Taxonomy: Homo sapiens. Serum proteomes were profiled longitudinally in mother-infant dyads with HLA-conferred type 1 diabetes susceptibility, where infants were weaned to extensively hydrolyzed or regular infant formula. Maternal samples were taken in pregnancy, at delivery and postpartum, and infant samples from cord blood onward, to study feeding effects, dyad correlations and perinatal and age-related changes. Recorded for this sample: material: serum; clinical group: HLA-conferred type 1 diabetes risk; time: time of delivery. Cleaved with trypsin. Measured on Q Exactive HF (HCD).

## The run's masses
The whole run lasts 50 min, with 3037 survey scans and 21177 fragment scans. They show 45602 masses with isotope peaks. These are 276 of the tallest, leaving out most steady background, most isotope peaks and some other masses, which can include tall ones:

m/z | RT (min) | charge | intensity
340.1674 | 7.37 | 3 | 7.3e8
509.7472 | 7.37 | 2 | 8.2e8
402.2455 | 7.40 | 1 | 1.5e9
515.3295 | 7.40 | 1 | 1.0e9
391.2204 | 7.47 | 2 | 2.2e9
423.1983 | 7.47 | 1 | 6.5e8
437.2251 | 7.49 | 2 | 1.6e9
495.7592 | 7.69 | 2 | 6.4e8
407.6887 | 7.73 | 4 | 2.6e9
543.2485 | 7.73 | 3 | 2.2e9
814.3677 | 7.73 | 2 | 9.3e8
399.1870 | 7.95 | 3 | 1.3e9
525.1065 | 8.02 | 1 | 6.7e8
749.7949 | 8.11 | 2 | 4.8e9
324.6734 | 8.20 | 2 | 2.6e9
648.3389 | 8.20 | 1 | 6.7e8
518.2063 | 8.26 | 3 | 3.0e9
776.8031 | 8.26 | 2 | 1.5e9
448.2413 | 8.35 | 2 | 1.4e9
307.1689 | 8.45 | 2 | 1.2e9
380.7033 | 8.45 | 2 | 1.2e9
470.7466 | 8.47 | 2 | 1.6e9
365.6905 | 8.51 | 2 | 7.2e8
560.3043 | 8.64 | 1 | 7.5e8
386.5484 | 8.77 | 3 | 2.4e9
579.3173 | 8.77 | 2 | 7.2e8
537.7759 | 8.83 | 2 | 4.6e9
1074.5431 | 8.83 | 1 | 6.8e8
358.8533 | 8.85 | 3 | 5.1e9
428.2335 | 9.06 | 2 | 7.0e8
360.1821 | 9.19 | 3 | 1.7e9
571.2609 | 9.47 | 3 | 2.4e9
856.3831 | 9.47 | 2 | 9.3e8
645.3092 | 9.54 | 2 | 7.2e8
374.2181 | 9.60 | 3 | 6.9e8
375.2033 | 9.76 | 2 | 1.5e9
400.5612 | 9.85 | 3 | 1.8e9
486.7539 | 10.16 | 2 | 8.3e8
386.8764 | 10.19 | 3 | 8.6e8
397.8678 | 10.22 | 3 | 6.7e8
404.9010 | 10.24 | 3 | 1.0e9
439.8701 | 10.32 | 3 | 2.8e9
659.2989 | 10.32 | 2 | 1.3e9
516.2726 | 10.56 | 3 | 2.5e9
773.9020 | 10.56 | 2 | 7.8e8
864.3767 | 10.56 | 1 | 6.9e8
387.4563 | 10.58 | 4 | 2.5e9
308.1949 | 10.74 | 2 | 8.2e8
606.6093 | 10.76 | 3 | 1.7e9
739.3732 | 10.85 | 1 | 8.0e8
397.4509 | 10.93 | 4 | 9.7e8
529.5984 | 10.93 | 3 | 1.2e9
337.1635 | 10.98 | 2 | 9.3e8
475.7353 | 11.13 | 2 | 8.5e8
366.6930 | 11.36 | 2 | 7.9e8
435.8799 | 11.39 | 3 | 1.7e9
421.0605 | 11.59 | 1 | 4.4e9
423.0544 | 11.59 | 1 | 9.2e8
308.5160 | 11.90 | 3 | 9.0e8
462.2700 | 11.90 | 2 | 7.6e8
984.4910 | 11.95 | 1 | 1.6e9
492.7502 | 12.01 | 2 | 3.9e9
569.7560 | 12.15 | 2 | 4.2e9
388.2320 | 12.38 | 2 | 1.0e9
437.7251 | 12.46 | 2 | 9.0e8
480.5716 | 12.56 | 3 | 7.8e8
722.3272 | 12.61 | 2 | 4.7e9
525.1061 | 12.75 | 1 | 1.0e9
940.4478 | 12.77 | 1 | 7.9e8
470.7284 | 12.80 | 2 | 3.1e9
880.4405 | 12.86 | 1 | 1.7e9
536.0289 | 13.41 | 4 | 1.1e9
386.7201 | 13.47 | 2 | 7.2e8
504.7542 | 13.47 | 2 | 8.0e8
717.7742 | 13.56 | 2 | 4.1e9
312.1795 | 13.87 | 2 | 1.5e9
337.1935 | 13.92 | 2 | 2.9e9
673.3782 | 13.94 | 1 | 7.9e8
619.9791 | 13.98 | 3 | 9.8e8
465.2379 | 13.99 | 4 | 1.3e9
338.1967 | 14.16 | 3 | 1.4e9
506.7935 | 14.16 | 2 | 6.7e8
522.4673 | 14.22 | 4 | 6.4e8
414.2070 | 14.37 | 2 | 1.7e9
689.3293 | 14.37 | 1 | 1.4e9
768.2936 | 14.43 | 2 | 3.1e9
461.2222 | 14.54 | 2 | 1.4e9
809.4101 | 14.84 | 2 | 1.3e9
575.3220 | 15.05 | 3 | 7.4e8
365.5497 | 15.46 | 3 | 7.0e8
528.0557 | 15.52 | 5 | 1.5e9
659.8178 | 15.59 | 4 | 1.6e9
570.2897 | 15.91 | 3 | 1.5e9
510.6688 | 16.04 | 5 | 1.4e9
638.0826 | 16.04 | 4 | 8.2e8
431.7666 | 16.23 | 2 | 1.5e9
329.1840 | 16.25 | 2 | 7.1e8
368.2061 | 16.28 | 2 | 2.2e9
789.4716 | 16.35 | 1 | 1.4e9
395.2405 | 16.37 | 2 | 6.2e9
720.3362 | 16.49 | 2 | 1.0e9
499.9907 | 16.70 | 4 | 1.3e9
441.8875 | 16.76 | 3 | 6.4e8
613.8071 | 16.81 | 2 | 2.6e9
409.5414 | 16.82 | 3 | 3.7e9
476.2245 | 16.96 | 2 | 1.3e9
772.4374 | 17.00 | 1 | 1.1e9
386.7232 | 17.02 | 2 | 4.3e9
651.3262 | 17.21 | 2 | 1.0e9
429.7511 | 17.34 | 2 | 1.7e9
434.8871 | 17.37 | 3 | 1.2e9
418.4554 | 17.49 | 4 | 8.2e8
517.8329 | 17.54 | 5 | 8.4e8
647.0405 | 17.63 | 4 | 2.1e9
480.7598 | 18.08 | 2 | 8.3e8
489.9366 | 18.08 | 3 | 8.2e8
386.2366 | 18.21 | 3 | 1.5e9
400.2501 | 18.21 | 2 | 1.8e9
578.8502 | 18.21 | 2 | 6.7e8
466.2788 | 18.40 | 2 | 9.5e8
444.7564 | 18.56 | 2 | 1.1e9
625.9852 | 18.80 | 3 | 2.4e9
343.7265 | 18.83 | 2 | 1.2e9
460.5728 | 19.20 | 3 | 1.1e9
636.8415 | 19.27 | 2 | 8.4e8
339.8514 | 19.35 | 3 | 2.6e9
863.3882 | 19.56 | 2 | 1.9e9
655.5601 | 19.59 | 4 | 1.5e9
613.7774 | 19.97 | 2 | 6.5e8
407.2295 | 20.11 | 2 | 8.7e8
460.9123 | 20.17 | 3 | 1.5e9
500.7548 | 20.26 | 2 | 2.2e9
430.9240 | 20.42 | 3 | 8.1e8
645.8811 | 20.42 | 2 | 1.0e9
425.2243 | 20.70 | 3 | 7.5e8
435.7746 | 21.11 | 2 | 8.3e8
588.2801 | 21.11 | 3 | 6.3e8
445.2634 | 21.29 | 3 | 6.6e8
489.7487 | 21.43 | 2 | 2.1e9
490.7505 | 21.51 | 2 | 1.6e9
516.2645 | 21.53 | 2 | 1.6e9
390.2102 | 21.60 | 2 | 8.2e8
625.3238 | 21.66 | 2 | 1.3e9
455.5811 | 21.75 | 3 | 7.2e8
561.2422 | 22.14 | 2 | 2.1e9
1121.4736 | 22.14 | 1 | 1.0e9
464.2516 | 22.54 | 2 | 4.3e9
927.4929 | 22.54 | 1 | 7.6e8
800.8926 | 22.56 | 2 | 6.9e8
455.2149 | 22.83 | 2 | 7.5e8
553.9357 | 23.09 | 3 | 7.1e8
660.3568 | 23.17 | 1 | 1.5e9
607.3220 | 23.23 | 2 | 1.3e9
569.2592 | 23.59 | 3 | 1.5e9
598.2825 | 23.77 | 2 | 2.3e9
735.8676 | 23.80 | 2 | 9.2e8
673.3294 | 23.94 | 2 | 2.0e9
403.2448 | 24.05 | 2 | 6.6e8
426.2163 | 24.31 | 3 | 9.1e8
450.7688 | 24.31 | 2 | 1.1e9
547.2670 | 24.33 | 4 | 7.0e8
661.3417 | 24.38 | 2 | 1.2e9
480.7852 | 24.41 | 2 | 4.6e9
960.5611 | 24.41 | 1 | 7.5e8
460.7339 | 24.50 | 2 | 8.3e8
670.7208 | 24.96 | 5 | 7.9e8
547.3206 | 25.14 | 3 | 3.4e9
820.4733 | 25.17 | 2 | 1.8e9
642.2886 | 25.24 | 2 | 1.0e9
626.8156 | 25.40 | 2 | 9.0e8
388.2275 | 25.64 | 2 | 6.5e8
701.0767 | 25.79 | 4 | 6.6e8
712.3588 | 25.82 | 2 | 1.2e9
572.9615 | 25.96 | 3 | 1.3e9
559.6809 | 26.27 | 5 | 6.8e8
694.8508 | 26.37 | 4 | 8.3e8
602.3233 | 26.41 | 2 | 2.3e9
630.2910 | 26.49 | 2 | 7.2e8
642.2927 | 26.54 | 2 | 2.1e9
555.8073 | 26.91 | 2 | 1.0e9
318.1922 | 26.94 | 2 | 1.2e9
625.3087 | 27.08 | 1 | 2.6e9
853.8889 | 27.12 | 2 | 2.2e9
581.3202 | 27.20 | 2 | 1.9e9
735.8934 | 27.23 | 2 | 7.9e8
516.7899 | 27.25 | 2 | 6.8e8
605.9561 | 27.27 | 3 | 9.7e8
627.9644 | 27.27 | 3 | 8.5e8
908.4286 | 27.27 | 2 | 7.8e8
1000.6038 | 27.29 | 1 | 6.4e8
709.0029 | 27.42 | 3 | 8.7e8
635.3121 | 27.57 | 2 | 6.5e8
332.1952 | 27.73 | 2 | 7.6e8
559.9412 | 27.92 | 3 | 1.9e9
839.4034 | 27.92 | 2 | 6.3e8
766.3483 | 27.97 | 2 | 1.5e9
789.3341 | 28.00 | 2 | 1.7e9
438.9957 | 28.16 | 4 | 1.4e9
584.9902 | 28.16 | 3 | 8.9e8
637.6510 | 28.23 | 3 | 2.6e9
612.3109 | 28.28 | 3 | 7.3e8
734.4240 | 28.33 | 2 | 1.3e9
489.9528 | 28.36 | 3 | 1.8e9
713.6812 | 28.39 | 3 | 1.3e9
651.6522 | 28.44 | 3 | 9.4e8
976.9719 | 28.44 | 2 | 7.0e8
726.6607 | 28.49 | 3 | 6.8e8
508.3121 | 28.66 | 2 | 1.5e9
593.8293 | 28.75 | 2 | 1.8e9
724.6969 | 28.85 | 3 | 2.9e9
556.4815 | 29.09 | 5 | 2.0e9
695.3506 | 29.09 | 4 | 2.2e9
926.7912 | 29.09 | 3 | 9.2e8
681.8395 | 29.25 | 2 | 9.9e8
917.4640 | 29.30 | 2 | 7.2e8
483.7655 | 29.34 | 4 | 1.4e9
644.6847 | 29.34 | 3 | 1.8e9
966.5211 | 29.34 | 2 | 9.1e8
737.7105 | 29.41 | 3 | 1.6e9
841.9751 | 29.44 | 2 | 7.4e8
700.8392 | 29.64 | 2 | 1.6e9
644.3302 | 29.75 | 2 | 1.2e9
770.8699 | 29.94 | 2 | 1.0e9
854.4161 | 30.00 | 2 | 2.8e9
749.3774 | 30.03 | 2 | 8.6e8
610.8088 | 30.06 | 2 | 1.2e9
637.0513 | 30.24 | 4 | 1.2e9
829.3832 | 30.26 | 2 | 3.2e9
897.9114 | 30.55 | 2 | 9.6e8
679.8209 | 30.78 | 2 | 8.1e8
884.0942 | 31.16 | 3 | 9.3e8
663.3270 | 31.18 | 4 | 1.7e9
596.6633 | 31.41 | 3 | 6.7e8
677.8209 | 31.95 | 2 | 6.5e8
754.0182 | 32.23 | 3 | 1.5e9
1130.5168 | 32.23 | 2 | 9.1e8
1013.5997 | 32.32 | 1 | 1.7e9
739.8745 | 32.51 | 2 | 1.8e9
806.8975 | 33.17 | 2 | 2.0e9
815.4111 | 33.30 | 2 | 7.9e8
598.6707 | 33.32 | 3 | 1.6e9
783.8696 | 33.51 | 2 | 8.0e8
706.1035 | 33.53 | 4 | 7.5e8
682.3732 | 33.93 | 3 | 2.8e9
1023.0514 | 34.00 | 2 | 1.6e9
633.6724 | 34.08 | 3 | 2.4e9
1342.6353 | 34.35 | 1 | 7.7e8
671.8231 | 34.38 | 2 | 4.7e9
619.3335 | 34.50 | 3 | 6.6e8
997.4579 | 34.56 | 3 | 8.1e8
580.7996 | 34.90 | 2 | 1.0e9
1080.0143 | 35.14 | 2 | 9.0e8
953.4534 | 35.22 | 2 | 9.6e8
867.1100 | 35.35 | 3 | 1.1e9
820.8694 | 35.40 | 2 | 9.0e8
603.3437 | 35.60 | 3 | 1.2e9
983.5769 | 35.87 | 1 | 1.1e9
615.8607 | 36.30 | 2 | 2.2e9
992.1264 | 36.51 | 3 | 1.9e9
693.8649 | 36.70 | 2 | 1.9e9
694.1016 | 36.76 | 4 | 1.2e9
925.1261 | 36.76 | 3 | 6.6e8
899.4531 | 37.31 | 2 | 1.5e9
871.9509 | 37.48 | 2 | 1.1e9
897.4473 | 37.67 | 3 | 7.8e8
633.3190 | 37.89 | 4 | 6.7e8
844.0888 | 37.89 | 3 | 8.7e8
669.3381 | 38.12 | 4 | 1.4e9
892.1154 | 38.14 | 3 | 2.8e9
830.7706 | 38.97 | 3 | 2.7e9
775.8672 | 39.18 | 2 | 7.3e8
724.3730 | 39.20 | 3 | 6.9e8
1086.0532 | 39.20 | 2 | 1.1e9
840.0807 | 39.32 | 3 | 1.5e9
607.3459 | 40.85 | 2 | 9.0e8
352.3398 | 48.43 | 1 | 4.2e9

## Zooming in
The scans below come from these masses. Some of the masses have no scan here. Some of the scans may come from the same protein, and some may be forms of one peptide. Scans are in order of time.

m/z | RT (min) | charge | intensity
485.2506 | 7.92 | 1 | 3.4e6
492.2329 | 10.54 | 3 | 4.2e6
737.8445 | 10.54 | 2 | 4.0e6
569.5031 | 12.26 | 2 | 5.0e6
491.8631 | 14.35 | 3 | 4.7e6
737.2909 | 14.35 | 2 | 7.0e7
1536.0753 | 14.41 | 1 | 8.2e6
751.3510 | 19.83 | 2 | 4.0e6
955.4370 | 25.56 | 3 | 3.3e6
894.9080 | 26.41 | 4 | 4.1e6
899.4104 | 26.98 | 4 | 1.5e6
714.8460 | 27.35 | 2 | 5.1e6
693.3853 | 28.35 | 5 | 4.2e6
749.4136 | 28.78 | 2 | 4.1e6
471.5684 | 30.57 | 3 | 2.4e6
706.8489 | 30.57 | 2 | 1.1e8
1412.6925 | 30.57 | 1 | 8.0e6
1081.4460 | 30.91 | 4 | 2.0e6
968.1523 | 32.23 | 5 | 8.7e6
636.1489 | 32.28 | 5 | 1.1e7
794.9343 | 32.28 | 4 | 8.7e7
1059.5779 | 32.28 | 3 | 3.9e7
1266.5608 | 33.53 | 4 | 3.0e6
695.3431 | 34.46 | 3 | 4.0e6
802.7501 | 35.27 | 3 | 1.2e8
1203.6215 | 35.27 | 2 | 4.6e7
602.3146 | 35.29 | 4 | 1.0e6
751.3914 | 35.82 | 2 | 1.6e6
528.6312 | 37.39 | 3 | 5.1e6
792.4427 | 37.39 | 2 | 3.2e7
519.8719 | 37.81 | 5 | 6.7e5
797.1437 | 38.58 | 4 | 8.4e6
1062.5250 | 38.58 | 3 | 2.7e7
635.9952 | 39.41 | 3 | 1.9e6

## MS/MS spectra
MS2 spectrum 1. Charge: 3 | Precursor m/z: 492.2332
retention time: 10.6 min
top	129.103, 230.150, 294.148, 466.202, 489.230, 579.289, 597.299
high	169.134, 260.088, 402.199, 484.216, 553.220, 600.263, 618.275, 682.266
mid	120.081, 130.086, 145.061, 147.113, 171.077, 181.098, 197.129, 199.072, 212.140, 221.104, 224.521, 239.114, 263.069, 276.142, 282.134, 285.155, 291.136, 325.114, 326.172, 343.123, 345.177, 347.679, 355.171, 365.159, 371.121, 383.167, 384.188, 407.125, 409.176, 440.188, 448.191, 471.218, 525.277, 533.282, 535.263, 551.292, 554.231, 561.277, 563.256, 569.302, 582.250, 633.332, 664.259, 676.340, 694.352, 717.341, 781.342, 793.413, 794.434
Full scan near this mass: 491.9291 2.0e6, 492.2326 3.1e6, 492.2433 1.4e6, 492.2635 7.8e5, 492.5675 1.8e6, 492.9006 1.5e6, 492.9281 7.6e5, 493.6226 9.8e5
Matches:
  SGTHTLPVESGDM[+15.9949]K (99%)
From: Pregnancy zone protein (PZP, P20742)
Ions assigned:
  147.113 y1
  294.148 y2
  409.176 y3
  466.202 y4
  682.266 y6
  781.342 y7
  145.061 b2
  383.167 b4
  484.216 b5
  597.299 b6
  694.352 b7
  347.679 b7++
  793.413 b8
  129.103 y1-H2O
  130.086 y1-NH3
  230.150 y2-CH4SO
  345.177 y3-CH4SO
  402.199 y4-CH4SO
  448.191 y4-H2O
  489.230 y5-CH4SO
  618.275 y6-CH4SO
  664.259 y6-H2O
  717.341 y7-CH4SO
  365.159 b4-H2O
  579.289 b6-H2O
  676.340 b7-H2O
  355.171 a4
  569.302 a6
  169.134 int PV-CO
  197.129 int PV
  221.104 int TH-H2O
  239.114 int TH
  260.088 int SGD
  263.069 int DM[+15.9949]
  326.172 int PVE
  407.125 int SGDM[+15.9949]

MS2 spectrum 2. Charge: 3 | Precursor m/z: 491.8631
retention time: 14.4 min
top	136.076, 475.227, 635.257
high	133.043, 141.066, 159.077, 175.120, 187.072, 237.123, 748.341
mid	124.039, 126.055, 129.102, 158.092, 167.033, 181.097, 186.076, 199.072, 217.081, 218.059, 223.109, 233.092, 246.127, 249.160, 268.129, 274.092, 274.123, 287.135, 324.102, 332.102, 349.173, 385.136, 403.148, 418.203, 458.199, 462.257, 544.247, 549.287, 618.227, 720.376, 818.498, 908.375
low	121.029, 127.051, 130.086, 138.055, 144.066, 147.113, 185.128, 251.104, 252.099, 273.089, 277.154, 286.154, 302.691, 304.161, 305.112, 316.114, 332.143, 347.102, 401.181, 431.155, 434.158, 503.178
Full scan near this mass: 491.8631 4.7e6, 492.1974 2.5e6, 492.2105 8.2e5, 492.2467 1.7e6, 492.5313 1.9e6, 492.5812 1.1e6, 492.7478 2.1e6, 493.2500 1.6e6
Matches:
  GEESYC[+57.0215]IC[+57.0215]GNER (99%)
From: Pregnancy zone protein (PZP, P20742)
Ions assigned:
  175.120 y1
  304.161 y2
  418.203 y3
  475.227 y4
  635.257 y5
  748.341 y6
  908.375 y7
  187.072 b2
  316.114 b3
  403.148 b4
  158.092 y1-NH3
  286.154 y2-H2O
  287.135 y2-NH3
  401.181 y3-NH3
  458.199 y4-NH3
  618.227 y5-NH3
  385.136 b4-H2O
  159.077 a2
  199.072 int ES-H2O
  217.081 int ES
  218.059 int C[+57.0215]G
  223.109 int SY-CO
  233.092 int SY-H2O
  246.127 int C[+57.0215]I-CO
  251.104 int SY
  274.123 int C[+57.0215]I
  324.102 int YC[+57.0215]
  332.102 int C[+57.0215]GN
  133.043 imm C(cam)
  136.076 imm Y

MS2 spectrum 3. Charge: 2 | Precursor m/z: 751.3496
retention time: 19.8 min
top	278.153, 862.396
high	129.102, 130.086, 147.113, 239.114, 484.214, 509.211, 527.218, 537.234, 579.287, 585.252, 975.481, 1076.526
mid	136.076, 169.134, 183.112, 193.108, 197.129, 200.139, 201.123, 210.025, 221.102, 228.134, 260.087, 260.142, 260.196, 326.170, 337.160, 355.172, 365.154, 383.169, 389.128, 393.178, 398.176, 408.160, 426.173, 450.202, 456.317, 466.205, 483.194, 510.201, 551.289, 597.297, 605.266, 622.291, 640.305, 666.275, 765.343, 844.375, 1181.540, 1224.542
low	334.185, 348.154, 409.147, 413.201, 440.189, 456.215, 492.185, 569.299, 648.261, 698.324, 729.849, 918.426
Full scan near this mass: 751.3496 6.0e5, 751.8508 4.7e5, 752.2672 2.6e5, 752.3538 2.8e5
Matches:
  [+43.0058]-SGTHTLPVESGDMK (85%)
  anything else (15%)
From: Pregnancy zone protein (PZP, P20742)
Ions assigned:
  147.113 y1
  278.153 y2
  393.178 y3
  450.202 y4
  537.234 y5
  666.275 y6
  765.343 y7
  862.396 y8
  975.481 y9
  1076.526 y10
  426.173 b4
  527.218 b5
  640.305 b6
  1224.542 b12
  129.102 y1-H2O
  130.086 y1-NH3
  260.142 y2-H2O
  648.261 y6-H2O
  408.160 b4-H2O
  509.211 b5-H2O
  622.291 b6-H2O
  398.176 a4
  169.134 int PV-CO
  197.129 int PV
  221.102 int TH-H2O
  239.114 int TH
  260.087 int SGD
  326.170 int PVE
  389.128 int ESGD
  413.201 int PVES
  585.252 int PVESGD

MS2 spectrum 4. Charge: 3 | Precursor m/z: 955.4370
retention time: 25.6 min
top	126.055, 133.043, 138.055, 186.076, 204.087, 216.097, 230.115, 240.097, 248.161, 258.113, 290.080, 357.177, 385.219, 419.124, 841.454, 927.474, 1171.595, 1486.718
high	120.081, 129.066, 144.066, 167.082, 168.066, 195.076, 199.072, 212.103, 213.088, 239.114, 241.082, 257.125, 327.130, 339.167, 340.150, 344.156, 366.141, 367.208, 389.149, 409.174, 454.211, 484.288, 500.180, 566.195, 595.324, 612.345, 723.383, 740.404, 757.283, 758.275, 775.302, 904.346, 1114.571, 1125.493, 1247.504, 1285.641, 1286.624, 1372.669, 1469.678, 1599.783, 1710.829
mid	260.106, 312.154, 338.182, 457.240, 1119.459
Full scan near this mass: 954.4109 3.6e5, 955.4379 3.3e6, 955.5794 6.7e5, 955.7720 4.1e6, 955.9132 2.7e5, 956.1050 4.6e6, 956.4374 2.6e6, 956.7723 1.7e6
Matches:
  QEVC[+57.0215]EEFSQQLNSNGC[+57.0215]ITQQVHTK (99%)
From: Pregnancy zone protein (PZP, P20742)
Ions assigned:
  248.161 y2
  385.219 y3
  484.288 y4
  612.345 y5
  740.404 y6
  841.454 y7
  1114.571 y9
  1171.595 y10
  1285.641 y11
  1372.669 y12
  1486.718 y13
  1599.783 y14
  258.113 b2
  357.177 b3
  775.302 b6
  367.208 y3-H2O
  595.324 y5-NH3
  723.383 y6-NH3
  1469.678 y13-NH3
  1710.829 y15-NH3
  240.097 b2-H2O
  241.082 b2-NH3
  339.167 b3-H2O
  340.150 b3-NH3
  500.180 b4-NH3
  757.283 b6-H2O
  758.275 b6-NH3
  904.346 b7-H2O
  1119.459 b9-H2O
  1247.504 b10-H2O
  230.115 a2
  216.097 int SQ
  239.114 int HT
  257.125 int QQ
  260.106 int VC[+57.0215]
  290.080 int C[+57.0215]E
  338.182 int VHT
  344.156 int SQQ
  389.149 int EVC[+57.0215]
  419.124 int C[+57.0215]EE
  457.240 int SQQL
  566.195 int C[+57.0215]EEF
  120.081 imm F
  133.043 imm C(cam)

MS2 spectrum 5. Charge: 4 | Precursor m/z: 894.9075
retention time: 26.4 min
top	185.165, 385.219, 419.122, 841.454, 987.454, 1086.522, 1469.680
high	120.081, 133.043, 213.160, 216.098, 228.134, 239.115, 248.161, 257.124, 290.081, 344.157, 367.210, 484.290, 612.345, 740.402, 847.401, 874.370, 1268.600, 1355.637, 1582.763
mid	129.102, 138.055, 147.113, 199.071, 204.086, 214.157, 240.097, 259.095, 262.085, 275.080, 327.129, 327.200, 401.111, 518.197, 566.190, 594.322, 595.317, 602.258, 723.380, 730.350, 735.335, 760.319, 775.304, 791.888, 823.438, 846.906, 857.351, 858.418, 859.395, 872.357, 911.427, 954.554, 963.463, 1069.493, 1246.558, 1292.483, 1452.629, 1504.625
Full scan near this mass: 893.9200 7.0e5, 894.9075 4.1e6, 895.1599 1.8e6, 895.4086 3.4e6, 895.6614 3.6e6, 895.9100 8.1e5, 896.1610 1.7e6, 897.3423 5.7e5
Against scan 4, the neutral mass is about 712.31 Da heavier. Recurring here: scan 4's y2, y3, y4, y5, y6 and y7.
Matches:
  VLNC[+57.0215]DKQEVC[+57.0215]EEFSQQLNSN[-17.0265]GC[+57.0215]ITQQVHTK (70%)
  anything else (30%)
From: Pregnancy zone protein (PZP, P20742), if the peptide is right
Ions assigned:
  147.113 y1
  248.161 y2
  385.219 y3
  484.290 y4
  612.345 y5
  740.402 y6
  841.454 y7
  1268.600 y11
  1355.637 y12
  1469.680 y13
  735.335 y13++
  1582.763 y14
  791.888 y14++
  963.463 y17++
  213.160 b2
  327.200 b3
  602.258 b5
  730.350 b6
  858.418 b7
  987.454 b8
  1086.522 b9
  1246.558 b10
  1504.625 b12
  129.102 y1-H2O
  367.210 y3-H2O
  595.317 y5-NH3
  723.380 y6-NH3
  823.438 y7-H2O
  1452.629 y13-NH3
  846.906 y15-H2O++
  847.401 y15-NH3++
  911.427 y16-NH3++
  1069.493 b9-NH3
  185.165 a2
  216.098 int SQ
  228.134 int LN
  239.115 int HT
  257.124 int QQ
  262.085 int C[+57.0215]E-CO
  275.080 int NC[+57.0215]
  290.081 int C[+57.0215]E
  344.157 int SQQ
  401.111 int C[+57.0215]EE-H2O
  419.122 int C[+57.0215]EE
  566.190 int C[+57.0215]EEF
  120.081 imm F
  133.043 imm C(cam)

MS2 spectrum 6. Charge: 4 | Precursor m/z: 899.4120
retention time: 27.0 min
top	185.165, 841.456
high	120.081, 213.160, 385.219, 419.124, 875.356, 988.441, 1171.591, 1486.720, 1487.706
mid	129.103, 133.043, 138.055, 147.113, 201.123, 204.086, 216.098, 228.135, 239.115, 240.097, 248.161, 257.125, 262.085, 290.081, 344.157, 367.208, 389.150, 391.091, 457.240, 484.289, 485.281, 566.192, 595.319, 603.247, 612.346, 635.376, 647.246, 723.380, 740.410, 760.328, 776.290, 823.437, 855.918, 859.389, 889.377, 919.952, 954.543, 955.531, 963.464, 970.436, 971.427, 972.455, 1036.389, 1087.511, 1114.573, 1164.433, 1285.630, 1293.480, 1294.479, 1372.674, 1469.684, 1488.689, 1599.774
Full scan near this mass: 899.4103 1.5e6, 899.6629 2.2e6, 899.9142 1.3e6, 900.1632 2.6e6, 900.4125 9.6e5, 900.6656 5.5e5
Compared with scan 4, this peptide measures about 730.33 Da heavier. Shared peaks include that scan's y6, y7, y9, y10, y11, y12, y13 and y14. Shifted by that mass: scan 4's b2 to 988.441 (b8 here), b3 to 1087.511 (b9 here).
Matches:
  VLN[+0.9840]C[+57.0215]DKQEVC[+57.0215]EEFSQQLNSNGC[+57.0215]ITQQVHTK (90%)
From: Pregnancy zone protein (PZP, P20742)
Ions assigned:
  147.113 y1
  248.161 y2
  385.219 y3
  484.289 y4
  612.346 y5
  740.410 y6
  841.456 y7
  954.543 y8
  1114.573 y9
  1171.591 y10
  1285.630 y11
  1372.674 y12
  1486.720 y13
  1599.774 y14
  213.160 b2
  603.247 b5
  859.389 b7
  988.441 b8
  1087.511 b9
  129.103 y1-H2O
  367.208 y3-H2O
  595.319 y5-NH3
  723.380 y6-NH3
  823.437 y7-H2O
  1469.684 y13-NH3
  855.918 y15-NH3++
  919.952 y16-NH3++
  963.464 y17-NH3++
  1487.706 y25-H2O++
  970.436 b8-H2O
  971.427 b8-NH3
  185.165 a2
  216.098 int SQ
  228.135 int LN
  239.115 int HT
  257.125 int QQ
  262.085 int C[+57.0215]E-CO
  290.081 int C[+57.0215]E
  344.157 int SQQ
  389.150 int LN[+0.9840]C[+57.0215]
  391.091 int N[+0.9840]C[+57.0215]D
  419.124 int C[+57.0215]EE
  457.240 int SQQL
  566.192 int C[+57.0215]EEF
  120.081 imm F
  133.043 imm C(cam)

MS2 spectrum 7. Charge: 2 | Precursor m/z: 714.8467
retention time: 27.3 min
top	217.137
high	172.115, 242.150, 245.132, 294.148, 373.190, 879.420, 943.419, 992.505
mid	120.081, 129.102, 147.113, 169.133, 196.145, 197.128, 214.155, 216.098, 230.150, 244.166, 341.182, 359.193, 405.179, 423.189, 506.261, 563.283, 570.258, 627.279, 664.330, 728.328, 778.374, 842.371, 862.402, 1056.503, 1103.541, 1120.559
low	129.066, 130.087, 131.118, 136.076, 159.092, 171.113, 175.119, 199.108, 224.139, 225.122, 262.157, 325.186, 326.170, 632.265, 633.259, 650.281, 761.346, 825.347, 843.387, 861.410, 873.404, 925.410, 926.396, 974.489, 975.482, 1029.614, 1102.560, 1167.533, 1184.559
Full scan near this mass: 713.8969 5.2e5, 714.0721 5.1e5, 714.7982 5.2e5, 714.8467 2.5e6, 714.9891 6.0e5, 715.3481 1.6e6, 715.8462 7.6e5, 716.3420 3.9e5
Matches:
  MLQITNTGFEM[+15.9949]K (99%)
From: Pregnancy zone protein (PZP, P20742)
Ions assigned:
  147.113 y1
  294.148 y2
  423.189 y3
  570.258 y4
  627.279 y5
  728.328 y6
  842.371 y7
  943.419 y8
  1056.503 y9
  1184.559 y10
  245.132 b2
  373.190 b3
  129.102 y1-H2O
  130.087 y1-NH3
  230.150 y2-CH4SO
  359.193 y3-CH4SO
  405.179 y3-H2O
  506.261 y4-CH4SO
  563.283 y5-CH4SO
  664.330 y6-CH4SO
  778.374 y7-CH4SO
  825.347 y7-NH3
  879.420 y8-CH4SO
  925.410 y8-H2O
  926.396 y8-NH3
  992.505 y9-CH4SO
  1120.559 y10-CH4SO
  1167.533 y10-NH3
  217.137 a2
  214.155 int LQ-CO
  216.098 int TN
  242.150 int LQ
  120.081 imm F

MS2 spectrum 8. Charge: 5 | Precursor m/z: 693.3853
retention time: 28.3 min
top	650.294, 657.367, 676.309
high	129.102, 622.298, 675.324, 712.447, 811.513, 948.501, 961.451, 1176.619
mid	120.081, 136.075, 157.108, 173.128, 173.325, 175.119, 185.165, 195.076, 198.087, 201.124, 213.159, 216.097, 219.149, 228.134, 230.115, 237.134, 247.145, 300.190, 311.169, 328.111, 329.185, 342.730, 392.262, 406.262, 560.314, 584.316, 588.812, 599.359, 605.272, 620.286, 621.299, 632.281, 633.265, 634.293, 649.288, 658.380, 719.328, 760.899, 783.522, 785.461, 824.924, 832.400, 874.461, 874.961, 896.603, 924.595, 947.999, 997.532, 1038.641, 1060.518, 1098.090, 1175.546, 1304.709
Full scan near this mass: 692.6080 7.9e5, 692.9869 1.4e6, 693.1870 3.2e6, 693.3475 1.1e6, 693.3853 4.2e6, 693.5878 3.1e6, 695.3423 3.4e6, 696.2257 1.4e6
Matches:
  KRNTVLVLNTQ[+0.9840]SLVFVQTDKPMYKPGQTVR with an M+1 precursor (60%)
  KRNTVLVLN[+0.9840]TQSLVFVQTDKPMYKPGQTVR with an M+1 precursor (15%)
  KRNTVLVLNTQSLVFVQTDKPMYKPGQTVR with an M+2 precursor (10%)
Deamidation and a 13C precursor both add about 1 Da.
From: Pregnancy zone protein (PZP, P20742)
Ions assigned (best match):
  175.119 y1
  560.314 y5
  657.367 y6
  329.185 y6++
  785.461 y7
  1176.619 y10
  588.812 y10++
  1304.709 y11
  760.899 y13++
  824.924 y14++
  874.461 y15++
  947.999 y16++
  997.532 y17++
  599.359 b5
  712.447 b6
  811.513 b7
  406.262 b7++
  924.595 b8
  1038.641 b9
  157.108 y1-H2O
  783.522 a7
  896.603 a8
  300.190 int SLV
  120.081 imm F
  136.075 imm Y
  874.961 y15++ M+1
  948.501 y16++ M+1

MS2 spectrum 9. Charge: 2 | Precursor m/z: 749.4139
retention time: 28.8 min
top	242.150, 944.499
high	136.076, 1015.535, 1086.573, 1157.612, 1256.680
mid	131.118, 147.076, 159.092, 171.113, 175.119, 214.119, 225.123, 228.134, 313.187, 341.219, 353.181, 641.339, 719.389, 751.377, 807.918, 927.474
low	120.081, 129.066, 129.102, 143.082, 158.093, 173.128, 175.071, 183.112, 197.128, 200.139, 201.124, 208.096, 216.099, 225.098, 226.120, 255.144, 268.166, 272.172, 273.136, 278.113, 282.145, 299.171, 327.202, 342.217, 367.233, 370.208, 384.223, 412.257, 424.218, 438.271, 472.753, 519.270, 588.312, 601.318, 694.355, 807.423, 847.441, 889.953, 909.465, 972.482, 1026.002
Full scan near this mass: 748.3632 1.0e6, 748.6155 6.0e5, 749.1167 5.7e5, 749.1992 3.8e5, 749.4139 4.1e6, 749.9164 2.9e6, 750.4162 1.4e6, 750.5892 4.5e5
Matches:
  LQVAAAPQSLC[+57.0215]ALR (99%)
From: Pregnancy zone protein (PZP, P20742)
Ions assigned:
  175.119 y1
  519.270 y4
  719.389 y6
  847.441 y7
  944.499 y8
  472.753 y8++
  1015.535 y9
  1086.573 y10
  1157.612 y11
  1256.680 y12
  242.150 b2
  341.219 b3
  412.257 b4
  158.093 y1-NH3
  342.217 y3-NH3
  927.474 y8-NH3
  225.123 b2-NH3
  143.082 int AA
  171.113 int VA
  173.128 int SL-CO
  183.112 int SL-H2O
  200.139 int QV-CO
  201.124 int SL
  214.119 int AAA
  216.099 int QS
  226.120 int PQ
  228.134 int QV
  299.171 int QVA
  313.187 int VAAA
  370.208 int QVAA

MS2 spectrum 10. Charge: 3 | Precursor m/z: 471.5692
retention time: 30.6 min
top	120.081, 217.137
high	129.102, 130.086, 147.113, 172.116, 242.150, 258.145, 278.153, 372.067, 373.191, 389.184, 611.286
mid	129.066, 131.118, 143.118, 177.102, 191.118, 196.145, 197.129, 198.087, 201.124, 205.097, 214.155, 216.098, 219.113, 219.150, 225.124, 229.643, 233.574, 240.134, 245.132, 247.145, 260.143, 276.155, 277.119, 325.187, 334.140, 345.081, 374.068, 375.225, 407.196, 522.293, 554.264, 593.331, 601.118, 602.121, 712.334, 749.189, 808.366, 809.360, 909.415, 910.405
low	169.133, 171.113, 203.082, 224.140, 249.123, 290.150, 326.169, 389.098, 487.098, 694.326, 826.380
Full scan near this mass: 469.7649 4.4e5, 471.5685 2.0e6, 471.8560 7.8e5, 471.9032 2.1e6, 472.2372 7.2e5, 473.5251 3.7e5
Relative to scan 7, this peptide measures about 15.99 Da lighter. Recurring here: scan 7's b2, b3 and y1. Moved by the same mass: that scan's y2 to 278.153, y3 to 407.196, y4 to 554.264, y5 to 611.286, y6 to 712.334.
Matches:
  MLQITNTGFEMK (99%)
From: Pregnancy zone protein (PZP, P20742)
Ions assigned:
  147.113 y1
  278.153 y2
  407.196 y3
  554.264 y4
  611.286 y5
  712.334 y6
  826.380 y7
  245.132 b2
  373.191 b3
  129.102 y1-H2O
  130.086 y1-NH3
  260.143 y2-H2O
  389.184 y3-H2O
  694.326 y6-H2O
  808.366 y7-H2O
  909.415 y8-H2O
  910.405 y8-NH3
  217.137 a2
  177.102 int GF-CO
  198.087 int TN-H2O
  205.097 int GF
  214.155 int LQ-CO
  216.098 int TN
  242.150 int LQ
  249.123 int FE-CO
  277.119 int FE
  334.140 int GFE
  120.081 imm F

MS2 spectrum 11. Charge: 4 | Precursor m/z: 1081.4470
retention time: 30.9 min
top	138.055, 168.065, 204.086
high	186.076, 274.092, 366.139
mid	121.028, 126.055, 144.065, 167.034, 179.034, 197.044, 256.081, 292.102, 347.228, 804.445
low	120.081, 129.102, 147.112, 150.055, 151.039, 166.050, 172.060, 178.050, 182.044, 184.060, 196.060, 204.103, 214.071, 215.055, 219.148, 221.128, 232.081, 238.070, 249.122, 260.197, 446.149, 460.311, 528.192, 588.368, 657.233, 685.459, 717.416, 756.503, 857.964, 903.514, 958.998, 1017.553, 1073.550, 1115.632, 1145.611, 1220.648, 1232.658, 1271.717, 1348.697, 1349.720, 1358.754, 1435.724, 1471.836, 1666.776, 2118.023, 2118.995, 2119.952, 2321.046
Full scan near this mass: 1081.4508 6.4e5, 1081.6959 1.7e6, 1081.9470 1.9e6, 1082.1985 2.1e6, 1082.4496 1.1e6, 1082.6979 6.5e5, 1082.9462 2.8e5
Matches: unknown

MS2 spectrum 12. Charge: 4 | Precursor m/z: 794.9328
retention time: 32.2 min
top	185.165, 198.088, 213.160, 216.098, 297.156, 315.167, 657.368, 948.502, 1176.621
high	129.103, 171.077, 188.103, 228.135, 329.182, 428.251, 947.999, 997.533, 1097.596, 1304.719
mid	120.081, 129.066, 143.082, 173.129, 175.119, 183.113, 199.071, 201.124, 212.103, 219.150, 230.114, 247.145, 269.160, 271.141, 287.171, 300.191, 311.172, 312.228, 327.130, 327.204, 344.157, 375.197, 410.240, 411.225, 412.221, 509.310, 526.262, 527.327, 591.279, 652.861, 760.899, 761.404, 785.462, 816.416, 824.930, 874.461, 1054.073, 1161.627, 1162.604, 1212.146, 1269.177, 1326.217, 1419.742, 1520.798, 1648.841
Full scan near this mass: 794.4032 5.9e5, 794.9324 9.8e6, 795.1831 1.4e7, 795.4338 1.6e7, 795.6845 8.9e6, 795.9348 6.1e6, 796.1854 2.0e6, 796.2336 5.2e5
Matches:
  NTVLVLNTQSLVFVQTDKPMYKPGQTVR (99%)
From: Pregnancy zone protein (PZP, P20742)
Ions assigned:
  175.119 y1
  657.368 y6
  785.462 y7
  1176.621 y10
  1304.719 y11
  652.861 y11++
  1419.742 y12
  1520.798 y13
  760.899 y13++
  1648.841 y14
  824.930 y14++
  874.461 y15++
  947.999 y16++
  997.533 y17++
  1054.073 y18++
  1097.596 y19++
  1161.627 y20++
  1212.146 y21++
  1269.177 y22++
  216.098 b2
  315.167 b3
  428.251 b4
  816.416 y14-NH3++
  198.088 b2-H2O
  199.071 b2-NH3
  297.156 b3-H2O
  410.240 b4-H2O
  411.225 b4-NH3
  509.310 b5-H2O
  188.103 a2
  287.171 a3
  173.129 int TV-CO
  183.113 int TV-H2O
  185.165 int VL-CO
  201.124 int TV
  212.103 int TQ-H2O
  213.160 int VL
  219.150 int VF-CO
  228.135 int LN
  230.114 int TQ
  247.145 int VF
  300.191 int SLV
  311.172 int LNT-H2O
  312.228 int VLV
  327.204 int VLN
  329.182 int LNT
  344.157 int NTQ
  120.081 imm F
  761.404 y13++ M+1
  948.502 y16++ M+1

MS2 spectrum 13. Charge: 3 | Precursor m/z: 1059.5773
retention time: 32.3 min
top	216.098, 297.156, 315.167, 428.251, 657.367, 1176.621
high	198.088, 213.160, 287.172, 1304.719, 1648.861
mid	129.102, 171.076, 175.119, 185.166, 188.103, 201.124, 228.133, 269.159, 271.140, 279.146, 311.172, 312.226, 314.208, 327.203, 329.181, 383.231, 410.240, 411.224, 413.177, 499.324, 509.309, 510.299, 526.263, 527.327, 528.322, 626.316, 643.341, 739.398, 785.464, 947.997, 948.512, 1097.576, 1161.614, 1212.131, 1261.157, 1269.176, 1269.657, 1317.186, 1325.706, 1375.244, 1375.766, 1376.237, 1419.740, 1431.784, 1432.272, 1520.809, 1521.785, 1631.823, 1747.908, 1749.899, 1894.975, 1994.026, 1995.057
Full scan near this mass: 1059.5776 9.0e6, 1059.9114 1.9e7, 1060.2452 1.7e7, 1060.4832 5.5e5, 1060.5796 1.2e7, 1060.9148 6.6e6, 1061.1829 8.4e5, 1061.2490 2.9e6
Same neutral mass as scan 12, at another charge and at about the same time. Recurring here: that scan's y12, y13, y14, y16++, y19++, y20++, y21++ and y22++.
Matches:
  NTVLVLNTQSLVFVQTDKPMYKPGQTVR (99%)
From: Pregnancy zone protein (PZP, P20742)
Ions assigned:
  175.119 y1
  657.367 y6
  329.181 y6++
  785.464 y7
  948.512 y8
  1176.621 y10
  1304.719 y11
  1419.740 y12
  1520.809 y13
  1648.861 y14
  1747.908 y15
  1894.975 y16
  947.997 y16++
  1994.026 y17
  1097.576 y19++
  1161.614 y20++
  1212.131 y21++
  1269.176 y22++
  1325.706 y23++
  1375.244 y24++
  1431.784 y25++
  216.098 b2
  315.167 b3
  428.251 b4
  527.327 b5
  1631.823 y14-NH3
  1317.186 y23-NH3++
  198.088 b2-H2O
  297.156 b3-H2O
  410.240 b4-H2O
  411.224 b4-NH3
  509.309 b5-H2O
  510.299 b5-NH3
  188.103 a2
  287.172 a3
  499.324 a5
  185.166 int VL-CO
  201.124 int TV
  213.160 int VL
  228.133 int LN
  312.226 int VLV
  314.208 int TVL
  327.203 int VLN

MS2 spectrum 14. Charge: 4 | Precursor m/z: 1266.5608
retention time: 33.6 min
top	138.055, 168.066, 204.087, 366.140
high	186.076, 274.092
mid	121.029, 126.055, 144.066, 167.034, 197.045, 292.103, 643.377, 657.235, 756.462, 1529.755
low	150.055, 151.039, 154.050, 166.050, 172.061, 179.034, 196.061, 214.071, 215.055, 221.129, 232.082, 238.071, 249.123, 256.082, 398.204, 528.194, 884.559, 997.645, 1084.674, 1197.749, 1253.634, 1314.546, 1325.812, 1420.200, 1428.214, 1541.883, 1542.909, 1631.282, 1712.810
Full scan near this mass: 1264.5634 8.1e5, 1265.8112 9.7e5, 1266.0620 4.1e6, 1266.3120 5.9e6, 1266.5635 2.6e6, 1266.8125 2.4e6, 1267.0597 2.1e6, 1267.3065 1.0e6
Matches:
  TFSSMTC[+57.0215]ASGANVSEQLSLKLPSNVVK, glycosylated (about 2206 Da of glycan, composition uncertain), taking the precursor as the M+2 isotope peak (90%)
From: Pregnancy zone protein (PZP, P20742)
Ions assigned:
  643.377 y6
  756.462 y7
  884.559 y8
  997.645 y9
  1084.674 y10
  1197.749 y11
  1325.812 y12
  1541.883 y14
  249.123 b2
  1314.546 b13
  221.129 a2
  138.055 oxonium HexNAc fragment
  144.066 oxonium HexNAc fragment
  168.066 oxonium HexNAc-2H2O
  186.076 oxonium HexNAc-H2O
  204.087 oxonium HexNAc
  274.092 oxonium NeuAc-H2O
  292.103 oxonium NeuAc
  366.140 oxonium HexHexNAc
  528.194 oxonium Hex2HexNAc
  657.235 oxonium HexHexNAcNeuAc
  1428.214 Y0++
  1529.755 Y1++
  1631.282 Y2++
  398.204 int PSNV

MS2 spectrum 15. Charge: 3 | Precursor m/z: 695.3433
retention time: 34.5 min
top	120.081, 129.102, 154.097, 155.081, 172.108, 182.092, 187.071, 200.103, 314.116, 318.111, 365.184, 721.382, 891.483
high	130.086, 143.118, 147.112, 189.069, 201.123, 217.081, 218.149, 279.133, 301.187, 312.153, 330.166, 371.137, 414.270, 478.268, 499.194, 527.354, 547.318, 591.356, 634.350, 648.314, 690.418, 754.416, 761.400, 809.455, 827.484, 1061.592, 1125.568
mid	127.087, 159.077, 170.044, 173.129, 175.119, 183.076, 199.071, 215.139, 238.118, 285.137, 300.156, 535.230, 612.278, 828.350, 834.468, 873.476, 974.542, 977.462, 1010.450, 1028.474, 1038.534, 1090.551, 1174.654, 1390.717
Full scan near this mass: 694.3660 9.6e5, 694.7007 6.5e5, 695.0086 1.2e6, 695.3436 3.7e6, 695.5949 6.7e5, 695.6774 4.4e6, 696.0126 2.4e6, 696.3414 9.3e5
Matches:
  QAMGELSELSFHYLIM[+15.9949]AK (99%)
From: Pregnancy zone protein (PZP, P20742)
Ions assigned:
  147.112 y1
  218.149 y2
  365.184 y3
  478.268 y4
  591.356 y5
  754.416 y6
  1038.534 y8
  1125.568 y9
  200.103 b2
  129.102 y1-H2O
  130.086 y1-NH3
  201.123 y2-NH3
  301.187 y3-CH4SO
  414.270 y4-CH4SO
  527.354 y5-CH4SO
  690.418 y6-CH4SO
  974.542 y8-CH4SO
  1174.654 y10-CH4SO
  182.092 b2-H2O
  183.076 b2-NH3
  314.116 b3-NH3
  371.137 b4-NH3
  499.194 b5-H2O
  612.278 b6-H2O
  828.350 b8-H2O
  1028.474 b10-H2O
  172.108 a2
  159.077 int GE-CO
  187.071 int GE
  189.069 int MG
  199.071 int SE-H2O
  217.081 int SE
  285.137 int FH
  300.156 int GEL
  312.153 int ELS-H2O
  318.111 int MGE
  330.166 int ELS
  535.230 int SFHY
  120.081 imm F

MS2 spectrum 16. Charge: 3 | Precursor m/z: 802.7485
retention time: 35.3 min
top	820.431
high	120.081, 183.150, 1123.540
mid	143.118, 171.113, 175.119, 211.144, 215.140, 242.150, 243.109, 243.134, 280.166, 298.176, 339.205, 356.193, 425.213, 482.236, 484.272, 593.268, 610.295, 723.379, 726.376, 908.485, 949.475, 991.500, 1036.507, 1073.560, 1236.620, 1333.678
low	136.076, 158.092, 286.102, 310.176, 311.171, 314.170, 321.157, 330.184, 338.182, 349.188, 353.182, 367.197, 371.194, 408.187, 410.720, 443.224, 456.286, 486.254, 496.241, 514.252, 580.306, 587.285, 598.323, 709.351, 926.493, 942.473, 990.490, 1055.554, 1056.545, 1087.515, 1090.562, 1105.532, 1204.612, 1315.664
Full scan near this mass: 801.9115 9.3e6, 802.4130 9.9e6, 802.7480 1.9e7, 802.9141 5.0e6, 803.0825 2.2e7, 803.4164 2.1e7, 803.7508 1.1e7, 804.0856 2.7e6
Matches:
  LEAGINQLSFPLSSEPIQGSYR (99%)
From: Pregnancy zone protein (PZP, P20742)
Ions assigned:
  175.119 y1
  338.182 y2
  425.213 y3
  482.236 y4
  610.295 y5
  723.379 y6
  820.431 y7
  410.720 y7++
  949.475 y8
  1036.507 y9
  1123.540 y10
  1236.620 y11
  1333.678 y12
  243.134 b2
  314.170 b3
  371.194 b4
  484.272 b5
  598.323 b6
  726.376 b7
  926.493 b9
  1073.560 b10
  158.092 y1-NH3
  321.157 y2-NH3
  408.187 y3-NH3
  593.268 y5-NH3
  1105.532 y10-H2O
  1315.664 y12-H2O
  353.182 b4-H2O
  580.306 b6-H2O
  709.351 b7-NH3
  908.485 b9-H2O
  1055.554 b10-H2O
  1056.545 b10-NH3
  215.140 a2
  456.286 a5
  143.118 int GI-CO
  171.113 int GI
  183.150 int PL-CO
  211.144 int PL
  242.150 int QL
  243.109 int NQ
  280.166 int PLS-H2O
  298.176 int PLS
  339.205 int PIQ
  356.193 int INQ
  443.224 int NQLS
  514.252 int PLSSE
  120.081 imm F
  136.076 imm Y

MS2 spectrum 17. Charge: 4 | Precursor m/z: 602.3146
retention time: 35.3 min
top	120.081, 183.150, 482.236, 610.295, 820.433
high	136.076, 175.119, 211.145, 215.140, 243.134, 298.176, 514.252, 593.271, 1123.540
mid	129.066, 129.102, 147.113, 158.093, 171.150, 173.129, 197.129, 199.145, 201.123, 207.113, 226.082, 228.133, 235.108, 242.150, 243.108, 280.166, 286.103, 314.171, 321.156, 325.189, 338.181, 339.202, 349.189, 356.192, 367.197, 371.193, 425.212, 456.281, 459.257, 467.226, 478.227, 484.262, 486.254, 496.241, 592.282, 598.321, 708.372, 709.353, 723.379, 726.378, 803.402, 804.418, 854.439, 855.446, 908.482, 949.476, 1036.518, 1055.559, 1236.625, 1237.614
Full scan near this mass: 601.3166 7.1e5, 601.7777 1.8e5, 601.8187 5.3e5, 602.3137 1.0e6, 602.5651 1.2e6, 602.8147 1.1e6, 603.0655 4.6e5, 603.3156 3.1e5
Same neutral mass as scan 16, at another charge and at about the same time. Recurring here: scan 16's y3, y4, y5, y6, y7, y8, y10 and y11.
Matches:
  LEAGINQLSFPLSSEPIQGSYR (99%)
From: Pregnancy zone protein (PZP, P20742)
Ions assigned:
  175.119 y1
  338.181 y2
  425.212 y3
  482.236 y4
  610.295 y5
  723.379 y6
  820.433 y7
  949.476 y8
  1123.540 y10
  1236.625 y11
  243.134 b2
  314.171 b3
  371.193 b4
  598.321 b6
  726.378 b7
  158.093 y1-NH3
  321.156 y2-NH3
  592.282 y5-H2O
  593.271 y5-NH3
  803.402 y7-NH3
  708.372 b7-H2O
  709.353 b7-NH3
  908.482 b9-H2O
  1055.559 b10-H2O
  215.140 a2
  129.066 int AG
  173.129 int LS-CO
  183.150 int PL-CO
  201.123 int LS
  207.113 int SF-CO
  211.145 int PL
  228.133 int IN
  235.108 int SF
  242.150 int QL
  243.108 int NQ
  280.166 int PLS-H2O
  298.176 int PLS
  339.202 int PIQ
  356.192 int INQ
  514.252 int PLSSE
  120.081 imm F
  136.076 imm Y

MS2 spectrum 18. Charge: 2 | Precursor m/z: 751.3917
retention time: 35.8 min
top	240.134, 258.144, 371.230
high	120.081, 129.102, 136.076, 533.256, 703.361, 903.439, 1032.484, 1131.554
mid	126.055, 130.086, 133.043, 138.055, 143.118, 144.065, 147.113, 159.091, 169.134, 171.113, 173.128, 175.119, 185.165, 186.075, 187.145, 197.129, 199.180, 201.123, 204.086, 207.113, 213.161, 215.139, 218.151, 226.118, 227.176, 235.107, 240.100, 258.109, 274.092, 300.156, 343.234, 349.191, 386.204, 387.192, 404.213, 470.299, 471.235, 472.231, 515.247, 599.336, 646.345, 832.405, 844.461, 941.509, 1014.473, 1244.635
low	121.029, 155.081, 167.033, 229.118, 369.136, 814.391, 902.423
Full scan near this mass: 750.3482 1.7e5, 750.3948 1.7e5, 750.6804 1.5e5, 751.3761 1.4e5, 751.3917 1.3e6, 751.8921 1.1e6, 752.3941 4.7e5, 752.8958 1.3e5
Matches:
  [+43.0058]-TLLVEAEGIEQEK (90%)
From: Pregnancy zone protein (PZP, P20742)
Ions assigned:
  147.113 y1
  404.213 y3
  533.256 y4
  646.345 y5
  703.361 y6
  832.405 y7
  903.439 y8
  1032.484 y9
  1131.554 y10
  1244.635 y11
  258.144 b2
  371.230 b3
  470.299 b4
  599.336 b5
  129.102 y1-H2O
  130.086 y1-NH3
  386.204 y3-H2O
  387.192 y3-NH3
  515.247 y4-H2O
  814.391 y7-H2O
  1014.473 y9-H2O
  240.134 b2-H2O
  343.234 a3
  143.118 int GI-CO
  171.113 int GI
  185.165 int LV-CO
  199.180 int LL-CO
  201.123 int VE-CO
  213.161 int LV
  227.176 int LL
  229.118 int VE
  240.100 int EQ-H2O
  258.109 int EQ
  300.156 int VEA

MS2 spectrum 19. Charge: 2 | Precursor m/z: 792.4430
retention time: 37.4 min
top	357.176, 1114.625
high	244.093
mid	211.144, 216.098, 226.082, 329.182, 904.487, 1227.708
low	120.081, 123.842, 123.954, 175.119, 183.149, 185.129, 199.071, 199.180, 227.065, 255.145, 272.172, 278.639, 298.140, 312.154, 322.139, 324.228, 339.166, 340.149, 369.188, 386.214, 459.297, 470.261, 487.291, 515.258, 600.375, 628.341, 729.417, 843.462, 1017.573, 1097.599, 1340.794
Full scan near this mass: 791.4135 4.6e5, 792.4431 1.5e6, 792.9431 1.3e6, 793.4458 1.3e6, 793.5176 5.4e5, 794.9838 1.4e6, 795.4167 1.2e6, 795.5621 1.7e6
Matches:
  NELIPLIYLENPR (99%)
From: Pregnancy zone protein (PZP, P20742)
Ions assigned:
  175.119 y1
  272.172 y2
  386.214 y3
  515.258 y4
  628.341 y5
  904.487 y7
  1017.573 y8
  1114.625 y9
  1227.708 y10
  1340.794 y11
  244.093 b2
  357.176 b3
  470.261 b4
  255.145 y2-NH3
  369.188 y3-NH3
  1097.599 y9-NH3
  226.082 b2-H2O
  227.065 b2-NH3
  339.166 b3-H2O
  340.149 b3-NH3
  216.098 a2
  329.182 a3
  183.149 int IP-CO
  211.144 int IP
  324.228 int LIP
  487.291 int PLIY
  600.375 int PLIYL
  729.417 int PLIYLE

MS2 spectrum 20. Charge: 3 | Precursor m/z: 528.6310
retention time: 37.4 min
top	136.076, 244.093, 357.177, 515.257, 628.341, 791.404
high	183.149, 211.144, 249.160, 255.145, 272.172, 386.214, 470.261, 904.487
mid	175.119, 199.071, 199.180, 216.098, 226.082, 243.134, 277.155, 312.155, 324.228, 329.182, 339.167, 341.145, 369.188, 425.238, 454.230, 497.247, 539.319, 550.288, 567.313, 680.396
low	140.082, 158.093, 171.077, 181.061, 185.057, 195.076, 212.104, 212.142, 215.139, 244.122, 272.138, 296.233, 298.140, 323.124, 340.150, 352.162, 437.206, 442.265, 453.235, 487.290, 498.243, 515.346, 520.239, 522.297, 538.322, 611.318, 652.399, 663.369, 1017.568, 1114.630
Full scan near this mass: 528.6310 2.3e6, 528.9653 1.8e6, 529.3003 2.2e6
Same neutral mass as scan 19, in a different charge state and at about the same time. Recurring here: that scan's y1, y2, y3, y4, y5, y7, y8 and y9.
Matches:
  NELIPLIYLENPR (99%)
From: Pregnancy zone protein (PZP, P20742)
Ions assigned:
  175.119 y1
  272.172 y2
  386.214 y3
  515.257 y4
  628.341 y5
  791.404 y6
  904.487 y7
  1017.568 y8
  1114.630 y9
  244.093 b2
  357.177 b3
  470.261 b4
  567.313 b5
  680.396 b6
  158.093 y1-NH3
  255.145 y2-NH3
  369.188 y3-NH3
  497.247 y4-H2O
  611.318 y5-NH3
  226.082 b2-H2O
  339.167 b3-H2O
  340.150 b3-NH3
  453.235 b4-NH3
  550.288 b5-NH3
  663.369 b6-NH3
  216.098 a2
  329.182 a3
  442.265 a4
  539.319 a5
  652.399 a6
  183.149 int IP-CO
  211.144 int IP
  212.104 int NP
  215.139 int EL-CO
  243.134 int EL
  249.160 int IY-CO
  277.155 int IY
  324.228 int LIP
  341.145 int ENP
  454.230 int LENP
  487.290 int PLIY
  520.239 int YLEN
  136.076 imm Y

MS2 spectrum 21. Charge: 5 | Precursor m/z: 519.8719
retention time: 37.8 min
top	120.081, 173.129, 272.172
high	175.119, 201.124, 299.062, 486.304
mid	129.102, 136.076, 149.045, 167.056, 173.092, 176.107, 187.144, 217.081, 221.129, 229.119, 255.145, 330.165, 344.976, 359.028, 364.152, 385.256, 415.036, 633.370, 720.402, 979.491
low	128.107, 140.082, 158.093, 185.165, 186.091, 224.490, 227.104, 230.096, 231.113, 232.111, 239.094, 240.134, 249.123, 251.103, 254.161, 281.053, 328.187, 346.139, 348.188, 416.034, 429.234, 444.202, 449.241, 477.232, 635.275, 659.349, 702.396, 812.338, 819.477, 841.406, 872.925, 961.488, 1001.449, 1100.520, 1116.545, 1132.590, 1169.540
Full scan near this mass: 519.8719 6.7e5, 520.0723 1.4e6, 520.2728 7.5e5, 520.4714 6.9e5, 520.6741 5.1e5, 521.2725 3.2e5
Matches:
  SLFTDLVAEKDLFHC[+57.0215]VSFTLPR (99%)
From: Pregnancy zone protein (PZP, P20742)
Ions assigned:
  175.119 y1
  272.172 y2
  385.256 y3
  486.304 y4
  633.370 y5
  720.402 y6
  819.477 y7
  979.491 y8
  1116.545 y9
  201.124 b2
  348.188 b3
  449.241 b4
  158.093 y1-NH3
  254.161 y2-H2O
  255.145 y2-NH3
  702.396 y6-H2O
  961.488 y8-H2O
  659.349 b6-H2O
  173.129 a2
  217.081 int TD
  221.129 int FT-CO
  229.119 int DL
  231.113 int FT-H2O
  249.123 int FT
  328.187 int DLV
  330.165 int TDL
  346.139 int FTD-H2O
  364.152 int FTD
  429.234 int TDLV
  477.232 int LFTD
  120.081 imm F

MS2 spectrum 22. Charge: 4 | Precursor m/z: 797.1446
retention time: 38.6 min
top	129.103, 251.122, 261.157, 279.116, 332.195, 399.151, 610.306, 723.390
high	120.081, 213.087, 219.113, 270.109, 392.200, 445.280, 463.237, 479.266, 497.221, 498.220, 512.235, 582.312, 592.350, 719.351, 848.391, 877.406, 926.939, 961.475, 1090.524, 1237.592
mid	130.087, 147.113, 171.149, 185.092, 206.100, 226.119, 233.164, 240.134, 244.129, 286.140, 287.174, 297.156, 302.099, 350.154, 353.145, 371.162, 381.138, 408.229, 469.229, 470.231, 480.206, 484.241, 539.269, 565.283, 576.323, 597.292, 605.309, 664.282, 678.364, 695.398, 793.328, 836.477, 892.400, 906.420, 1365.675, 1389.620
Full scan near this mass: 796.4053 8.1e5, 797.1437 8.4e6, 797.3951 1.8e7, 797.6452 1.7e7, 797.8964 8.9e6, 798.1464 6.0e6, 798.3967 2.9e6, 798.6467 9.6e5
Matches:
  MFIFAILPDGEVVGDSEKFEIENC[+57.0215]LANK (99%)
From: Pregnancy zone protein (PZP, P20742)
Ions assigned:
  147.113 y1
  261.157 y2
  332.195 y3
  445.280 y4
  605.309 y5
  719.351 y6
  848.391 y7
  961.475 y8
  1090.524 y9
  1237.592 y10
  1365.675 y11
  877.406 y15++
  926.939 y16++
  279.116 b2
  392.200 b3
  539.269 b4
  610.306 b5
  723.390 b6
  836.477 b7
  129.103 y1-H2O
  130.087 y1-NH3
  244.129 y2-NH3
  251.122 a2
  582.312 a5
  695.398 a6
  185.092 int PD-CO
  213.087 int PD
  219.113 int FA
  270.109 int PDG
  286.140 int GEV
  302.099 int DGE
  399.151 int PDGE
  408.229 int FIF
  479.266 int FIFA
  498.220 int PDGEV
  597.292 int PDGEVV
  120.081 imm F

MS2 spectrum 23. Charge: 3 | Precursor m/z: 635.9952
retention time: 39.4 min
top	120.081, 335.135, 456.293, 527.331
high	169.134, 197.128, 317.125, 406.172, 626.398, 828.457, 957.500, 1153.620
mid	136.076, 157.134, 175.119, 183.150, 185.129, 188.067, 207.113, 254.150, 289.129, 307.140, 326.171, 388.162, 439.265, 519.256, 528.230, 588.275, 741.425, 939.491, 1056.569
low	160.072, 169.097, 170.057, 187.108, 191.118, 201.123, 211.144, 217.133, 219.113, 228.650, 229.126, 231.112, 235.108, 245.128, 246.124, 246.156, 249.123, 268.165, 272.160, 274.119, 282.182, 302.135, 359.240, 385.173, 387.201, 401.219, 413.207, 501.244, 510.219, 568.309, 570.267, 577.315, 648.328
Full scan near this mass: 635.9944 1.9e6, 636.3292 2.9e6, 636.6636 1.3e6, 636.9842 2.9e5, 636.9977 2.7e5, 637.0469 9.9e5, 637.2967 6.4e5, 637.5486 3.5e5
Matches:
  [+43.0058]-GSFALSFPVESDVAPIAR (90%)
From: Pregnancy zone protein (PZP, P20742)
Ions assigned:
  175.119 y1
  246.156 y2
  359.240 y3
  456.293 y4
  228.650 y4++
  527.331 y5
  626.398 y6
  741.425 y7
  828.457 y8
  957.500 y9
  1056.569 y10
  1153.620 y11
  577.315 y11++
  188.067 b2
  335.135 b3
  406.172 b4
  519.256 b5
  229.126 y2-NH3
  439.265 y4-NH3
  939.491 y9-H2O
  568.309 y11-H2O++
  170.057 b2-H2O
  317.125 b3-H2O
  388.162 b4-H2O
  501.244 b5-H2O
  588.275 b6-H2O
  160.072 a2
  307.140 a3
  157.134 int AL-CO
  169.097 int AP
  169.134 int PV-CO
  183.150 int PI-CO
  185.129 int AL
  191.118 int FA-CO
  197.128 int PV
  201.123 int LS
  207.113 int SF-CO
  211.144 int PI
  217.133 int FP-CO
  219.113 int FA
  235.108 int SF
  245.128 int FP
  254.150 int ALS-H2O
  268.165 int VAP
  272.160 int ALS
  282.182 int API
  302.135 int SDV
  326.171 int PVE
  528.230 int PVESD
  120.081 imm F

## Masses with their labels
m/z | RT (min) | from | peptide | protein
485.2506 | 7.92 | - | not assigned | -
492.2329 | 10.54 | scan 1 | SGTHTLPVESGDM[+15.9949]K | PZP
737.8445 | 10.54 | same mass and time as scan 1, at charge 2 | SGTHTLPVESGDM[+15.9949]K | PZP
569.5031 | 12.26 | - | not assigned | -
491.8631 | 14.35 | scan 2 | GEESYC[+57.0215]IC[+57.0215]GNER | PZP
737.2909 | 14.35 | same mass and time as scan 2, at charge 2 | GEESYC[+57.0215]IC[+57.0215]GNER | PZP
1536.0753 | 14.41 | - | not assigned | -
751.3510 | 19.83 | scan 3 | [+43.0058]-SGTHTLPVESGDMK | PZP
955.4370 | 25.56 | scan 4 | QEVC[+57.0215]EEFSQQLNSNGC[+57.0215]ITQQVHTK | PZP
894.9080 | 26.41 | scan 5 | VLNC[+57.0215]DKQEVC[+57.0215]EEFSQQLNSN[-17.0265]GC[+57.0215]ITQQVHTK (uncertain) | PZP, if the peptide is right
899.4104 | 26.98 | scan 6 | VLN[+0.9840]C[+57.0215]DKQEVC[+57.0215]EEFSQQLNSNGC[+57.0215]ITQQVHTK | PZP
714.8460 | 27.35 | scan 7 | MLQITNTGFEM[+15.9949]K | PZP
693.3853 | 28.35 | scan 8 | KRNTVLVLNTQ[+0.9840]SLVFVQTDKPMYKPGQTVR with an M+1 precursor (uncertain) | PZP
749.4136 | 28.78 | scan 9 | LQVAAAPQSLC[+57.0215]ALR | PZP
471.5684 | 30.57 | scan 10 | MLQITNTGFEMK | PZP
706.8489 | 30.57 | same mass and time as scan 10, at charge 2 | MLQITNTGFEMK | PZP
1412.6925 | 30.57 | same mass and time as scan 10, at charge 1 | MLQITNTGFEMK | PZP
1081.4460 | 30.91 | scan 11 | not assigned | -
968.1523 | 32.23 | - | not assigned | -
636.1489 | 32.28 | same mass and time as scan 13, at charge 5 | NTVLVLNTQSLVFVQTDKPMYKPGQTVR | PZP
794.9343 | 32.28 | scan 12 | NTVLVLNTQSLVFVQTDKPMYKPGQTVR | PZP
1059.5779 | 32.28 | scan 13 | NTVLVLNTQSLVFVQTDKPMYKPGQTVR | PZP
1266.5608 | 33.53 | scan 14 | TFSSMTC[+57.0215]ASGANVSEQLSLKLPSNVVK, glycosylated (about 2206 Da of glycan, composition uncertain), taking the precursor as the M+2 isotope peak | PZP
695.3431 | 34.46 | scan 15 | QAMGELSELSFHYLIM[+15.9949]AK | PZP
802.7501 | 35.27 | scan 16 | LEAGINQLSFPLSSEPIQGSYR | PZP
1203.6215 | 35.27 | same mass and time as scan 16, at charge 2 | LEAGINQLSFPLSSEPIQGSYR | PZP
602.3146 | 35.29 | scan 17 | LEAGINQLSFPLSSEPIQGSYR | PZP
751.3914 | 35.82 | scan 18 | [+43.0058]-TLLVEAEGIEQEK | PZP
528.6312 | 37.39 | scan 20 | NELIPLIYLENPR | PZP
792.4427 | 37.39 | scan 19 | NELIPLIYLENPR | PZP
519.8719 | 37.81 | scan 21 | SLFTDLVAEKDLFHC[+57.0215]VSFTLPR | PZP
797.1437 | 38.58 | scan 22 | MFIFAILPDGEVVGDSEKFEIENC[+57.0215]LANK | PZP
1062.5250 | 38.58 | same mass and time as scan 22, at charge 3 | MFIFAILPDGEVVGDSEKFEIENC[+57.0215]LANK | PZP
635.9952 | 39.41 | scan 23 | [+43.0058]-GSFALSFPVESDVAPIAR | PZP

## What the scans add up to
- Scans 1, 2, 3, 4, 6, 7, 8, 9, 10, 12, 13, 14, 15, 16, 17, 18, 19, 20, 21, 22 and 23: 16 peptides of Pregnancy zone protein (PZP, P20742). These scans cover residues 71-92, 115-144, 158-170, 182-203, 274-315, 481-498, 504-563, 581-594, 848-859 and 908-947 of its 1482 residues. Scan 5 may belong here too.